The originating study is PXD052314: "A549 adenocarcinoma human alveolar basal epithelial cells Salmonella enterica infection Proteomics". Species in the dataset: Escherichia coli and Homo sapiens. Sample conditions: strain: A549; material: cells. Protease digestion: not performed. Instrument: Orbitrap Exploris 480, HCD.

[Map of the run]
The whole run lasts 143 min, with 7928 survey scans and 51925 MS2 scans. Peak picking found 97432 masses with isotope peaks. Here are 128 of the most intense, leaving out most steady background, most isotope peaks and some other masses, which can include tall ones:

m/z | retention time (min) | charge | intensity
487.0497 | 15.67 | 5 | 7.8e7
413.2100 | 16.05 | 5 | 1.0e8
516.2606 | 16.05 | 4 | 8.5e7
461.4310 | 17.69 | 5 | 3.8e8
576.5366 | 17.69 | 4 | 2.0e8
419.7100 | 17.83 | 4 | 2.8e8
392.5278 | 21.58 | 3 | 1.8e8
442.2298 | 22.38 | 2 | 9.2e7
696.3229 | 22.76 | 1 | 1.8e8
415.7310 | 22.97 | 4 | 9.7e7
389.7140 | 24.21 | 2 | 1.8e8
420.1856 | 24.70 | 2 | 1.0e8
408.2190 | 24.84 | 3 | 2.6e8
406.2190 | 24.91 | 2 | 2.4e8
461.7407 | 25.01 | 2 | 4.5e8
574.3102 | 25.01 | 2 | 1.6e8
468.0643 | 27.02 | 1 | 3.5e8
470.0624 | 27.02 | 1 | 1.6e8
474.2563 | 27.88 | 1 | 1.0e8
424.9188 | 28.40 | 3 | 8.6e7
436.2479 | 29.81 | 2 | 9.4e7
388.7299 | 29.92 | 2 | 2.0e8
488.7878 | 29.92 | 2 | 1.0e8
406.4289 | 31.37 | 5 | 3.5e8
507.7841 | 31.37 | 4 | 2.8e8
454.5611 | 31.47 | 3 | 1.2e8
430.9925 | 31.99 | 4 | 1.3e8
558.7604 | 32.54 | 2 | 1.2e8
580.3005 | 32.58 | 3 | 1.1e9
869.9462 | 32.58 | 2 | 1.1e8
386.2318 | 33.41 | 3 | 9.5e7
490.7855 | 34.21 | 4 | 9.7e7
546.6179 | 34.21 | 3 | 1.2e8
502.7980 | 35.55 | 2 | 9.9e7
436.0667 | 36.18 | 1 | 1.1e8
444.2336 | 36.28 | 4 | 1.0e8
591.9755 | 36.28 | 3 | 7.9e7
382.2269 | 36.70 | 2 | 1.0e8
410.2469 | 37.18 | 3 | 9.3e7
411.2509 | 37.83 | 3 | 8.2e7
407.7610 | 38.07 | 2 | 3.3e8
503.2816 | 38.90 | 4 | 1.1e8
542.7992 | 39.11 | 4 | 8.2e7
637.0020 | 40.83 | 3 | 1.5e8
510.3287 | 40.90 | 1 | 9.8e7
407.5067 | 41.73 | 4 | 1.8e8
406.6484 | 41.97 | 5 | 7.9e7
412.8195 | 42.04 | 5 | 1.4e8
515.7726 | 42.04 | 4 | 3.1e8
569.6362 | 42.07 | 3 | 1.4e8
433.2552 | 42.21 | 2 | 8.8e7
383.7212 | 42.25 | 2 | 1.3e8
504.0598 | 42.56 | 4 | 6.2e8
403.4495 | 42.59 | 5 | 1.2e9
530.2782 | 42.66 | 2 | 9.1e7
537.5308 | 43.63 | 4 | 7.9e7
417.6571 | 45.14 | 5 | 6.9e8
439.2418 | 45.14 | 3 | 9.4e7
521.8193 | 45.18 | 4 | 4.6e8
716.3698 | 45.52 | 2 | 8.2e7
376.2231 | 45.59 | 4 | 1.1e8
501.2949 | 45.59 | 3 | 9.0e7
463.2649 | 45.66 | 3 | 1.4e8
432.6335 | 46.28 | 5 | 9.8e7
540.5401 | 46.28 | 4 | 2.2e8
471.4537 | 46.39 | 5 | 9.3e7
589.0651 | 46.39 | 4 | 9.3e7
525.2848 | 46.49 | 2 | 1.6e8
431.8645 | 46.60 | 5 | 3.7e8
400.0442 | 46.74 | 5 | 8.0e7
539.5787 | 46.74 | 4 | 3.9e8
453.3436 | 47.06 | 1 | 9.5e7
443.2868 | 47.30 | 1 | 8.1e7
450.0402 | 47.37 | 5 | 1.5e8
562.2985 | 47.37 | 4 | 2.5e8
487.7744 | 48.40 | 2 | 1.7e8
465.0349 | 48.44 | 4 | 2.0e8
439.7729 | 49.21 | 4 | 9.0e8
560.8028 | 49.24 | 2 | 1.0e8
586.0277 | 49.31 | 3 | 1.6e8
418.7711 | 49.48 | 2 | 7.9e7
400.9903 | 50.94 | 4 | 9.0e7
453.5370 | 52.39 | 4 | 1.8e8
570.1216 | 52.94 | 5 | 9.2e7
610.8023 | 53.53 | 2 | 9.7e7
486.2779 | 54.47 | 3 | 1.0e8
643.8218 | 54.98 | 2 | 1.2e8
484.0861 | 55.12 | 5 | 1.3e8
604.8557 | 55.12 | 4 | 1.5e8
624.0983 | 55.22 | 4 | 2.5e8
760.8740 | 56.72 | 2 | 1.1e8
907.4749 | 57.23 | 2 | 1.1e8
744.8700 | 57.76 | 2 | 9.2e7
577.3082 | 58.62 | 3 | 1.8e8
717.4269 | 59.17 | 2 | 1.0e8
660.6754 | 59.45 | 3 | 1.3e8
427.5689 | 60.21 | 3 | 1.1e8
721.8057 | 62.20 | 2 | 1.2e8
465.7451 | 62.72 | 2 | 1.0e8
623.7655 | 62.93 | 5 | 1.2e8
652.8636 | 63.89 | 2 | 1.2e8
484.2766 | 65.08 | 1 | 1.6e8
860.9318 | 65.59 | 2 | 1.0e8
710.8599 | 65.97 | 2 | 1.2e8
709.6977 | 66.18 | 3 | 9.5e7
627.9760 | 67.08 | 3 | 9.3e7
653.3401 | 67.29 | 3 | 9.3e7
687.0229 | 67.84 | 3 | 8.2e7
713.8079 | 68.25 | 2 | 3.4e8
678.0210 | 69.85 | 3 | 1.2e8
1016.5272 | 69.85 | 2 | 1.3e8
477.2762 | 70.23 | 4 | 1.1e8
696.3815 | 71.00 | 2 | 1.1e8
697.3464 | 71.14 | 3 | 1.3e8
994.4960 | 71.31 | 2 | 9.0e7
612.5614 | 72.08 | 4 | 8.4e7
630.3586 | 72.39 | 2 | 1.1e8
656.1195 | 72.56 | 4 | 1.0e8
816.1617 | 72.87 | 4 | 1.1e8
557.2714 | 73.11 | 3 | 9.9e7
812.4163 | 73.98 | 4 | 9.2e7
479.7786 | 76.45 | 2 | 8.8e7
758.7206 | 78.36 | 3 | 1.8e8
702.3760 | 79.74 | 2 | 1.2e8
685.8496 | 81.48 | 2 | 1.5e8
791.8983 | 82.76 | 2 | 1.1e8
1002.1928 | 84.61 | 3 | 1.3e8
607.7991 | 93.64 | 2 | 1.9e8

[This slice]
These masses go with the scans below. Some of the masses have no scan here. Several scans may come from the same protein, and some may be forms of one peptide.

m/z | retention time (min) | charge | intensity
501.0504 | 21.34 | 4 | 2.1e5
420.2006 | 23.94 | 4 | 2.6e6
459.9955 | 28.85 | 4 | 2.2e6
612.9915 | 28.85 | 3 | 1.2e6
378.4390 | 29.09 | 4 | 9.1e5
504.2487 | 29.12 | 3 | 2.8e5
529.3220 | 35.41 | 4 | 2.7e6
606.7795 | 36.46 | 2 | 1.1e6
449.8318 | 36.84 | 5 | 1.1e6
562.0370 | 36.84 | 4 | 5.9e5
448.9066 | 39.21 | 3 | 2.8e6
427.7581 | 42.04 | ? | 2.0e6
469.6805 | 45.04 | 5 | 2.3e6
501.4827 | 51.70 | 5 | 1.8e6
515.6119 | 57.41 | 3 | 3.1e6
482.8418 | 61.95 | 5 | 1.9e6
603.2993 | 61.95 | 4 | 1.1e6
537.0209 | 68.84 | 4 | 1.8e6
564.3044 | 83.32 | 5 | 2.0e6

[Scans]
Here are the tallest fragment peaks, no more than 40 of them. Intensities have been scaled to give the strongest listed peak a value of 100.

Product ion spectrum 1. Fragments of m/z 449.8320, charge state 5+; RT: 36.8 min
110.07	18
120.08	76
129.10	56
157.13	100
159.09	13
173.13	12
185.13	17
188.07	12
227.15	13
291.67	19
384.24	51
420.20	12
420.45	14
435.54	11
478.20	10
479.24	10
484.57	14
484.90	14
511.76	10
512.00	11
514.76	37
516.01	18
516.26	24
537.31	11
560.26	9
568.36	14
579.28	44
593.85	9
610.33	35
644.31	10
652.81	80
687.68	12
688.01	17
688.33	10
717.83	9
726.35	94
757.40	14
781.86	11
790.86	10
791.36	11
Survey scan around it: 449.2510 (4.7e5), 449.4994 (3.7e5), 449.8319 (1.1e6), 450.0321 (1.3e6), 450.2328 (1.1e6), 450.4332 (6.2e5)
Labelled peaks: {"157.13": "a2", "726.35": "y11++", "652.81": "y10++", "120.08": "imm. F", "384.24": "int(LRN)", "579.28": "y9++", "514.76": "y8++", "110.07": "imm. H", "688.01": "y16+++ iso1", "185.13": "b2", "484.90": "y11+++ iso1", "484.57": "y11+++", "568.36": "b5", "687.68": "y16+++", "791.36": "y12++ iso1", "781.86": "y12-H2O++", "435.54": "y10+++", "790.86": "y12++", "478.20": "y4", "717.83": "y11-NH3++"}
Best match: AILRNPEFFEHRKEERCA - high, 90%
Protein: Bifunctional 3'-phosphoadenosine 5'-phosphosulfate synthase 1 (PAPSS1, O43252)

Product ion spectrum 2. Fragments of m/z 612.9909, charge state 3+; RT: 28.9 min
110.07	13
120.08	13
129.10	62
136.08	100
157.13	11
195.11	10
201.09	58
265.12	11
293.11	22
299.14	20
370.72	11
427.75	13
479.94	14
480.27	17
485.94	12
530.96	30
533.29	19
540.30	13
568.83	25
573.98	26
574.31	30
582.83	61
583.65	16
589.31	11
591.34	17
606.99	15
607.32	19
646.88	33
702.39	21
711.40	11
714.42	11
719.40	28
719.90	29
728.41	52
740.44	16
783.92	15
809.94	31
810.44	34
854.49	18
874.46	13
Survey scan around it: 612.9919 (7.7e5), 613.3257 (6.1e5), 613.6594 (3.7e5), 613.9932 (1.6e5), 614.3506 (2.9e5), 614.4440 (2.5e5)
Labelled peaks: {"136.08": "imm. Y", "582.83": "b11++", "201.09": "y2-H2O", "728.41": "b13++", "810.44": "b14++ iso1", "646.88": "b12++", "809.94": "b14++", "574.31": "b11-NH3++", "719.90": "b13-NH3++", "719.40": "b13-H2O++", "293.11": "int(YE)", "607.32": "precursor-NH3+++", "533.29": "b10++", "854.49": "b8", "740.44": "b6", "606.99": "precursor-H2O+++", "427.75": "b8++", "874.46": "b15++", "265.12": "int(YE-CO)", "370.72": "b6++", "195.11": "b2-H2O"}
Best match: [Acetyl]-AVRKKDGGPNVKYYEA - very high, 99%
Protein: SWI/SNF complex subunit SMARCC2 (SMARCC2, Q8TAQ2)

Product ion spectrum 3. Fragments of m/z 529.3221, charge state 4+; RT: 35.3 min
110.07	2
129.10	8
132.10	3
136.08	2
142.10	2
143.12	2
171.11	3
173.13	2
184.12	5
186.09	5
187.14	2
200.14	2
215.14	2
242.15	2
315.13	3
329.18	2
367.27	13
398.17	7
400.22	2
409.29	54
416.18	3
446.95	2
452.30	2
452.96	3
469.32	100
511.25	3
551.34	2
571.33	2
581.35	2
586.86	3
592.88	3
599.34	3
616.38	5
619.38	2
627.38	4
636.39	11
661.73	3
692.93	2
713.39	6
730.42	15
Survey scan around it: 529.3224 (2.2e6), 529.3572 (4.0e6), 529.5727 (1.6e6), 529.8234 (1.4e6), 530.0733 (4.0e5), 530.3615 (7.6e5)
Labelled peaks: {"730.42": "y6", "636.39": "b12++", "713.39": "y6-NH3", "616.38": "y5", "627.38": "b12-H2O++", "661.73": "b18+++", "171.11": "b2", "132.10": "y1", "592.88": "b11++", "143.12": "a2", "581.35": "b16+++", "692.93": "b13++", "242.15": "b3"}
Best match: VAAKKTKKSLESINSRLQL - high, 90%
Protein: Large ribosomal subunit protein eL30 (RPL30, P62888)

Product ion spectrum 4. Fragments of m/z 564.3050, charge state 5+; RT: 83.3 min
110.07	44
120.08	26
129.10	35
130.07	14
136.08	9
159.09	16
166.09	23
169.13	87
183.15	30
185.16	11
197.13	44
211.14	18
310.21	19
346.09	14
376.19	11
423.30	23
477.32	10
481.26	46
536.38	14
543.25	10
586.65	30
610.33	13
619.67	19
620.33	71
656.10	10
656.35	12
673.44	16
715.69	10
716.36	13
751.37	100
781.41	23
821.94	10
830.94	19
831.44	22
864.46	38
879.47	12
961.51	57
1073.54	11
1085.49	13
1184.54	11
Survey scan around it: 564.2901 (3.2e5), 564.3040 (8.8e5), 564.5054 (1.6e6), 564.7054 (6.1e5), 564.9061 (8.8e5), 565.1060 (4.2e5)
Labelled peaks: {"751.37": "y5", "169.13": "a2", "620.33": "y4", "961.51": "y7", "481.26": "y7++", "110.07": "imm. H", "197.13": "b2", "864.46": "y6", "129.10": "y1-H2O", "586.65": "b16+++", "183.15": "int(PL-CO)", "423.30": "b4", "310.21": "b3", "619.67": "b17+++", "211.14": "int(PL)", "159.09": "imm. W", "673.44": "b6", "346.09": "int(DDD)", "536.38": "b5", "879.47": "b16++", "376.19": "y5++", "715.69": "y18+++", "477.32": "int(LLLH)"}
Best match: PVLLLHPLGGWTKDDDVPLMWRMK - high, 90%
Protein: Bifunctional 3'-phosphoadenosine 5'-phosphosulfate synthase 1 (PAPSS1, O43252)

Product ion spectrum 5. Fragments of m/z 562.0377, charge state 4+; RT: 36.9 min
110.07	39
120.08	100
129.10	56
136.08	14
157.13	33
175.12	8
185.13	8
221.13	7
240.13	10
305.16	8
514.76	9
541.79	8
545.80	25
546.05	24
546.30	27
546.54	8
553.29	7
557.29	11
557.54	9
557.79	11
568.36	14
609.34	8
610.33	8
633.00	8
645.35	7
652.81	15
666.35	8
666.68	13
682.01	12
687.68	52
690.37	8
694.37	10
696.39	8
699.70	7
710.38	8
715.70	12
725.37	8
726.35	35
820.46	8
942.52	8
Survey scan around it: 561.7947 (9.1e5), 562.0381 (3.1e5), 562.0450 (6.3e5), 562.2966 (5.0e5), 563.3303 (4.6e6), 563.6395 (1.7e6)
Same neutral mass as scan 1, in a different charge state and at about the same time. Shared peaks include that scan's b2, b5, y8++, y10++, y11++ and y16+++.
Labelled peaks: {"120.08": "imm. F", "687.68": "y16+++", "110.07": "imm. H", "726.35": "y11++", "157.13": "a2", "652.81": "y10++", "568.36": "b5", "557.79": "precursor-H2O++++ iso1", "557.54": "precursor-H2O++++", "514.76": "y8++", "185.13": "b2", "633.00": "b15+++", "725.37": "y17+++"}
Best match: AILRNPEFFEHRKEERCA - high, 90%
Protein: Bifunctional 3'-phosphoadenosine 5'-phosphosulfate synthase 1 (PAPSS1, O43252)

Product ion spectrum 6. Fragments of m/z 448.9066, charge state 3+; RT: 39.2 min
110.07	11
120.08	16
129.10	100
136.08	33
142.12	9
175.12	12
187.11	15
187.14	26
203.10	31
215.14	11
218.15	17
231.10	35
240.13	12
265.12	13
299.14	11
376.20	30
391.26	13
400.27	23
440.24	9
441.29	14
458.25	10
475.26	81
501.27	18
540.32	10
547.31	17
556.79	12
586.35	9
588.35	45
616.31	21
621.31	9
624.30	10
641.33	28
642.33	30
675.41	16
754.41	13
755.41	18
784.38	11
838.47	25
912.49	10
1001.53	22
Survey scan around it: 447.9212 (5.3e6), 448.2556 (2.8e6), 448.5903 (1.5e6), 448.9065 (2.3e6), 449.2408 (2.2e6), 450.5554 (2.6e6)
Labelled peaks: {"136.08": "imm. Y", "187.14": "a2", "838.47": "y7", "1001.53": "y8", "616.31": "y10++", "501.27": "y8++", "547.31": "y5", "218.15": "y2", "675.41": "y6", "556.79": "y9-H2O++", "215.14": "b2"}
Best match: LTEYYKSLEKA - very high, 99%
Protein: Bifunctional 3'-phosphoadenosine 5'-phosphosulfate synthase 1 (PAPSS1, O43252)
Further peaks fit a co-eluting peptide: DVKPSNILVNSR, charge 3, m/z 447.92; its peaks: y1 175.12, y3 376.20, y4 475.26, y5 588.35, b6 641.33, b7 754.41

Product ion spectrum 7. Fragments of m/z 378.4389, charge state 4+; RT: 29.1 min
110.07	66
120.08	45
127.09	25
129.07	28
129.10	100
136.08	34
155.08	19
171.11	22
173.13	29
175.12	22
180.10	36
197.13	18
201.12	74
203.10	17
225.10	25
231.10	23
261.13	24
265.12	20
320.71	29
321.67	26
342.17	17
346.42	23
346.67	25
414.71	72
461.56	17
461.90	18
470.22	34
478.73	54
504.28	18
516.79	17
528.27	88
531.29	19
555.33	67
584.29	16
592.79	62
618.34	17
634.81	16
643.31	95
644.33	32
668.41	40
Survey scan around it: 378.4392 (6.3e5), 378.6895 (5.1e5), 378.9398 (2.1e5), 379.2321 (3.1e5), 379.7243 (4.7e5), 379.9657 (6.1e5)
Labelled peaks: {"643.31": "y10++", "528.27": "y8++", "414.71": "y6++", "110.07": "imm. H", "592.79": "y9++", "478.73": "y7++", "470.22": "y7-NH3++", "129.07": "b2", "321.67": "y5++", "127.09": "int(GP-CO)", "346.67": "y11++++ iso1", "231.10": "int(TE)", "346.42": "y11++++", "175.12": "y1", "155.08": "int(GP)", "461.90": "y11+++ iso1", "203.10": "int(TE-CO)", "461.56": "y11+++", "634.81": "y10-NH3++"}
Best match: AGPTEVQWHCRAR - very high, 99%
Protein: Bifunctional 3'-phosphoadenosine 5'-phosphosulfate synthase 1 (PAPSS1, O43252)

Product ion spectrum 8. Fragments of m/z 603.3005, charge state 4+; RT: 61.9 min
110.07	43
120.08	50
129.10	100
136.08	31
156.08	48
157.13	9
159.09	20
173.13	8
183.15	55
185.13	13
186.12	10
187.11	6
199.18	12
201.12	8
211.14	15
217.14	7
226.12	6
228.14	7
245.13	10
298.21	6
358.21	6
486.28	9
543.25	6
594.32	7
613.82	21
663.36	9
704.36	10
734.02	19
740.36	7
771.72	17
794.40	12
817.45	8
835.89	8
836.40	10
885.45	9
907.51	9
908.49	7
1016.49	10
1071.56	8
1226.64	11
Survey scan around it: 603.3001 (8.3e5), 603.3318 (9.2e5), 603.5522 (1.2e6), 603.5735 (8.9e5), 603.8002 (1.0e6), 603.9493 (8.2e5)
Labelled peaks: {"183.15": "a2", "156.08": "y1", "110.07": "imm. H", "613.82": "y9++", "159.09": "imm. W", "734.02": "y18+++", "771.72": "y19+++", "211.14": "b2", "1226.64": "y9", "836.40": "y13++ iso1", "1016.49": "y7", "885.45": "y6", "663.36": "y10++", "835.89": "y13++", "228.14": "int(LGG)", "543.25": "b10++"}
Best match: PLGGWTKDDDVPLMWRMKQH - high, 90%
Protein: Bifunctional 3'-phosphoadenosine 5'-phosphosulfate synthase 1 (PAPSS1, O43252)

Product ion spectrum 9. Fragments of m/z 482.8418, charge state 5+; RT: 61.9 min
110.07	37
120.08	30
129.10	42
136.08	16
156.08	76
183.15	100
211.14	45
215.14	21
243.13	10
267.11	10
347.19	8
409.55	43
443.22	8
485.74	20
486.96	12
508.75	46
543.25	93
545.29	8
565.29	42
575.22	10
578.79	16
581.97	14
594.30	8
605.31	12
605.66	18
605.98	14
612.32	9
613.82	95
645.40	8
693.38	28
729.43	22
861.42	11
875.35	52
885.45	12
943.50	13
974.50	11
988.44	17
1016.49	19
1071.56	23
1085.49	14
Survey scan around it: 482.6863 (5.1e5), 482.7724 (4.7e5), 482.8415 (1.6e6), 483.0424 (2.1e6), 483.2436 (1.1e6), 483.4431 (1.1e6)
The same neutral mass as scan 8, in a different charge state and at about the same time. The peaks in common include scan 8's b2, b10++, y1, y6, y7 and y9++.
Labelled peaks: {"183.15": "a2", "613.82": "y9++", "543.25": "b10++", "156.08": "y1", "508.75": "y7++", "211.14": "b2", "409.55": "y9+++", "565.29": "y8++", "110.07": "imm. H", "485.74": "b9++", "1016.49": "y7", "1085.49": "b10", "605.31": "y9-NH3++", "885.45": "y6", "267.11": "y2-NH3", "594.30": "b6-H2O"}
Best match: PLGGWTKDDDVPLMWRMKQH - high, 90%
Protein: Bifunctional 3'-phosphoadenosine 5'-phosphosulfate synthase 1 (PAPSS1, O43252)

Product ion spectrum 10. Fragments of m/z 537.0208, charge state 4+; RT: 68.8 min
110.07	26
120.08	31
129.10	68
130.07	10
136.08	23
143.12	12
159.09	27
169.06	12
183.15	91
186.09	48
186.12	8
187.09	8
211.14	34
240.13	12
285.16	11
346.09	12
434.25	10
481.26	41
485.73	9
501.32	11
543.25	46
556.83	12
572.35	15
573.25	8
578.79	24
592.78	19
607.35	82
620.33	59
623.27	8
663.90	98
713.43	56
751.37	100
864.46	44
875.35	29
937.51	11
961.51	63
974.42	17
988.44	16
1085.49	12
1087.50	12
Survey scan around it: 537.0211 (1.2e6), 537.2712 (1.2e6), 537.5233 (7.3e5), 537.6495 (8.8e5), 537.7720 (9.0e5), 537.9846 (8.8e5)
Relative to scan 9, this peptide measures about 265.12 Da lighter. Shared peaks include scan 9's b2, b9++, b10 and b10++. Moved by the same mass, divided by the ion's charge: that scan's y6 to 620.33 (y4 here), y7 to 751.37 (y5 here), y9++ to 481.26 (y7++ here).
Labelled peaks: {"751.37": "y5", "183.15": "a2", "129.10": "y1-H2O", "961.51": "y7", "620.33": "y4", "543.25": "b10++", "864.46": "y6", "481.26": "y7++", "211.14": "b2", "159.09": "imm. W", "592.78": "b11++", "1085.49": "b10", "346.09": "int(DDD)", "434.25": "y3", "485.73": "b9++"}
Best match: PLGGWTKDDDVPLMWRMK - high, 90%
Protein: Bifunctional 3'-phosphoadenosine 5'-phosphosulfate synthase 1 (PAPSS1, O43252)

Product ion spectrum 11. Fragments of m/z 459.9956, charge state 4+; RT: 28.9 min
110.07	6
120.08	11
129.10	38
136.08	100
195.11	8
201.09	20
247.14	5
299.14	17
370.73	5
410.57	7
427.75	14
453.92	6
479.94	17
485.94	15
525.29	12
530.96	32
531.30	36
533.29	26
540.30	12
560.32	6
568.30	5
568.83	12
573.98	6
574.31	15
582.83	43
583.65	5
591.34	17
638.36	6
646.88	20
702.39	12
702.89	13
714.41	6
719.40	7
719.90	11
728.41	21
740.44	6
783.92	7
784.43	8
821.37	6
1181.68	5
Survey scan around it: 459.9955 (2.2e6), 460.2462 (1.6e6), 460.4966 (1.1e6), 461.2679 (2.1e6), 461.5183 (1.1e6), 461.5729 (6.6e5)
Same neutral mass as scan 2, in a different charge state and at about the same time. Shared peaks include scan 2's b6, b6++, b8++, b10++, b11++, b12++ and b13++.
Labelled peaks: {"136.08": "imm. Y", "582.83": "b11++", "533.29": "b10++", "728.41": "b13++", "201.09": "y2-H2O", "646.88": "b12++", "574.31": "b11-NH3++", "485.94": "b13+++", "427.75": "b8++", "540.30": "b14+++", "719.90": "b13-NH3++", "195.11": "b2-H2O", "719.40": "b13-H2O++", "740.44": "b6", "638.36": "b12-NH3++", "370.73": "b6++"}
Best match: [Acetyl]-AVRKKDGGPNVKYYEA - high, 90%
Protein: SWI/SNF complex subunit SMARCC2 (SMARCC2, Q8TAQ2)

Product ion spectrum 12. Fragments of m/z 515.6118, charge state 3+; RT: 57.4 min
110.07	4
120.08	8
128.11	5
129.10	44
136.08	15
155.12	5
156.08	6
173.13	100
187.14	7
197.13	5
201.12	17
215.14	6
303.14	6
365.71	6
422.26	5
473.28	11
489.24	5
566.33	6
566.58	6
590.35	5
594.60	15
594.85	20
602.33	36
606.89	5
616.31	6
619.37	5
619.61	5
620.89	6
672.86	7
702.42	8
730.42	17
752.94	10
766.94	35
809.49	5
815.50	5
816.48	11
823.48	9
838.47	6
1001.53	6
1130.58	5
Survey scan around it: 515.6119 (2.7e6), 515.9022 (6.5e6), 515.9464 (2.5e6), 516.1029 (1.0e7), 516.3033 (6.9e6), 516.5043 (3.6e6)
Relative to scan 6, this peptide measures about 200.12 Da heavier. Recurring here: that scan's y7, y8 and y10++.
Labelled peaks: {"173.13": "a2", "201.12": "b2", "136.08": "imm. Y", "672.86": "y11++", "1001.53": "y8", "838.47": "y7", "616.31": "y10++", "1130.58": "y9"}
Best match: TVLTEYYKSLEKA - high, 90%
Protein: Bifunctional 3'-phosphoadenosine 5'-phosphosulfate synthase 1 (PAPSS1, O43252)

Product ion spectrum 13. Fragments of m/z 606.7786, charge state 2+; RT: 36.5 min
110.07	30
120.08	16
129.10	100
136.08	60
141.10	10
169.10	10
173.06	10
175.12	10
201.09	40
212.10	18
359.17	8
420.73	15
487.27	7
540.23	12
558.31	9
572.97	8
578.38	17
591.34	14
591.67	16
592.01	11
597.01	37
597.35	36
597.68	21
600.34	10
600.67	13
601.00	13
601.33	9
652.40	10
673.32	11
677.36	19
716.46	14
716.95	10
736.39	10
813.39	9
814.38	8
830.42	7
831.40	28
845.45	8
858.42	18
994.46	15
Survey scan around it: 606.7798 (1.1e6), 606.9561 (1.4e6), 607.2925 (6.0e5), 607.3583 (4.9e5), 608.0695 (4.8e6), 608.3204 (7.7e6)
Labelled peaks: {"136.08": "imm. Y", "201.09": "y2-H2O", "831.40": "b8", "212.10": "int(GGP)", "994.46": "b9", "673.32": "y5", "173.06": "b2", "813.39": "b8-H2O", "814.38": "b8-NH3"}
Best match: DGGPNVKYYEA - high, 90%
Protein: SWI/SNF complex subunit SMARCC2 (SMARCC2, Q8TAQ2)

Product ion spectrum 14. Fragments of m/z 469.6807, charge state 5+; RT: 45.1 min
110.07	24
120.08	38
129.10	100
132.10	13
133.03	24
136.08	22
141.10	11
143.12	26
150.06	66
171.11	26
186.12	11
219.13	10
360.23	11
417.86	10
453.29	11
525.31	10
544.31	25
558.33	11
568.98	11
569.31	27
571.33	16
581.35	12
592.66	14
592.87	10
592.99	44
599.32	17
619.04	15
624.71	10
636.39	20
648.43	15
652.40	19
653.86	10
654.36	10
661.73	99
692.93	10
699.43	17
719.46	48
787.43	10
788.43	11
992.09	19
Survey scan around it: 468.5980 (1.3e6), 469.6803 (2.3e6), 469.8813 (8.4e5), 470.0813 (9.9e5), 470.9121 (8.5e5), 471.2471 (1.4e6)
Relative to scan 3, this peptide measures about 230.11 Da heavier. Shared peaks include that scan's b2, b11++, b12++, b13++, b16+++ and b18+++.
Labelled peaks: {"661.73": "b18+++", "150.06": "y1", "171.11": "b2", "143.12": "a2", "636.39": "b12++", "992.09": "b18++", "699.43": "b19+++", "619.04": "b17+++", "581.35": "b16+++", "692.93": "b13++", "592.87": "b11++"}
Best match: VAAKKTKKSLESINSRLQLVM - high, 90%
Protein: Large ribosomal subunit protein eL30 (RPL30, P62888)

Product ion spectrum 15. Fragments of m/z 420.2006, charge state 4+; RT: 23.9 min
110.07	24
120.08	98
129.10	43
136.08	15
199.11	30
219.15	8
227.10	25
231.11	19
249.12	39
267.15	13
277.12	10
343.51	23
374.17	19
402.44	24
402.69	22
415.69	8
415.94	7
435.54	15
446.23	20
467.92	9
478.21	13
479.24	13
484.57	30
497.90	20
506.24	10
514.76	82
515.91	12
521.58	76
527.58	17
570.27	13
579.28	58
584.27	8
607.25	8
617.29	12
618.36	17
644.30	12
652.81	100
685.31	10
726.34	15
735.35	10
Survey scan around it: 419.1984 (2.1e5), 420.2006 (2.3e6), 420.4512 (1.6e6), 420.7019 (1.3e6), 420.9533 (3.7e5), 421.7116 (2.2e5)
Compared with scan 5, this peptide measures about 567.35 Da lighter. The peaks in common include that scan's y8++, y10++ and y11++.
Labelled peaks: {"652.81": "y10++", "120.08": "imm. F", "514.76": "y8++", "579.28": "y9++", "249.12": "int(EF-CO)", "199.11": "a2", "484.57": "y11+++", "227.10": "b2", "110.07": "imm. H", "343.51": "y8+++", "446.23": "y7++", "374.17": "b3", "527.58": "y12+++", "726.34": "y11++", "435.54": "y10+++", "570.27": "y9-H2O++", "478.21": "y4", "644.30": "y10-NH3++", "277.12": "int(EF)", "506.24": "y8-NH3++", "735.35": "y6", "607.25": "y5", "415.69": "precursor-H2O++++", "415.94": "precursor-NH3++++"}
Best match: PEFFEHRKEERCA - very high, 99%
Protein: Bifunctional 3'-phosphoadenosine 5'-phosphosulfate synthase 1 (PAPSS1, O43252)

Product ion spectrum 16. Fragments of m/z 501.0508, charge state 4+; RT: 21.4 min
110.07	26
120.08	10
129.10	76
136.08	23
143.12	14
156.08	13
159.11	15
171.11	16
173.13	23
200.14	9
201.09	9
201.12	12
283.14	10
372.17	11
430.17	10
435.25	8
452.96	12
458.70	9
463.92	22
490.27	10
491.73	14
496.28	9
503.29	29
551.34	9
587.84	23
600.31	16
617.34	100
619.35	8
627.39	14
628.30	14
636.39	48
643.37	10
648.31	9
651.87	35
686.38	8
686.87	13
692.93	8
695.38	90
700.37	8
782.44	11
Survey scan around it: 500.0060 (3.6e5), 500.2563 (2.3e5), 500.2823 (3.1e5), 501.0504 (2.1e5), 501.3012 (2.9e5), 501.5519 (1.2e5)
Against scan 3, the neutral mass is about 113.09 Da lighter. The peaks in common include that scan's b2, b12++ and b13++. Moved by the same mass: scan 3's y5 to 503.29 (y4 here), y6 to 617.34 (y5 here).
Labelled peaks: {"617.34": "y5", "636.39": "b12++", "503.29": "y4", "600.31": "y5-NH3", "171.11": "b2", "143.12": "a2", "627.39": "b12-H2O++", "692.93": "b13++"}
Best match: VAAKKTKKSLESINSRLQ - low, 60%; else something else - low, 40%
Protein: Large ribosomal subunit protein eL30 (RPL30, P62888), if the peptide is right

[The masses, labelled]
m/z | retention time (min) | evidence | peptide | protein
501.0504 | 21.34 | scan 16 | VAAKKTKKSLESINSRLQ (uncertain) | RPL30, if the peptide is right
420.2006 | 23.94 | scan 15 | PEFFEHRKEERCA | PAPSS1
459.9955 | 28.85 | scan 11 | [Acetyl]-AVRKKDGGPNVKYYEA | SMARCC2
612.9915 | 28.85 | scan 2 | [Acetyl]-AVRKKDGGPNVKYYEA | SMARCC2
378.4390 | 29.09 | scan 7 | AGPTEVQWHCRAR | PAPSS1
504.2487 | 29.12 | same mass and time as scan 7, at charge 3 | AGPTEVQWHCRAR | PAPSS1
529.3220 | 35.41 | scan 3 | VAAKKTKKSLESINSRLQL | RPL30
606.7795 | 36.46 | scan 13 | DGGPNVKYYEA | SMARCC2
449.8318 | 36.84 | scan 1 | AILRNPEFFEHRKEERCA | PAPSS1
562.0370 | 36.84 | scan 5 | AILRNPEFFEHRKEERCA | PAPSS1
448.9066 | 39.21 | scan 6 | LTEYYKSLEKA | PAPSS1
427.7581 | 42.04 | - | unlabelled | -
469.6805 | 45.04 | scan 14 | VAAKKTKKSLESINSRLQLVM | RPL30
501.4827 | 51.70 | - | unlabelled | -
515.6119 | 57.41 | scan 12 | TVLTEYYKSLEKA | PAPSS1
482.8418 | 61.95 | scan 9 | PLGGWTKDDDVPLMWRMKQH | PAPSS1
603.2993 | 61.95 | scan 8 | PLGGWTKDDDVPLMWRMKQH | PAPSS1
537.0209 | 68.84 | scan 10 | PLGGWTKDDDVPLMWRMK | PAPSS1
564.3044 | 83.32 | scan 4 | PVLLLHPLGGWTKDDDVPLMWRMK | PAPSS1

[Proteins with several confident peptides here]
- Scans 1, 4, 5, 6, 7, 8, 9, 10, 12 and 15: 8 peptides of Bifunctional 3'-phosphoadenosine 5'-phosphosulfate synthase 1 (PAPSS1, O43252). These scans cover residues 336-353, 447-472, 498-510 and 612-624 of its 624 residues.
- Scans 2, 11 and 13: 2 peptides of SWI/SNF complex subunit SMARCC2 (SMARCC2, Q8TAQ2). These scans cover residues 2-17 of its 1214 residues.
- Scans 3 and 14: 2 peptides of Large ribosomal subunit protein eL30 (RPL30, P62888). These scans cover residues 2-22 of its 115 residues. Scan 16 may belong here too.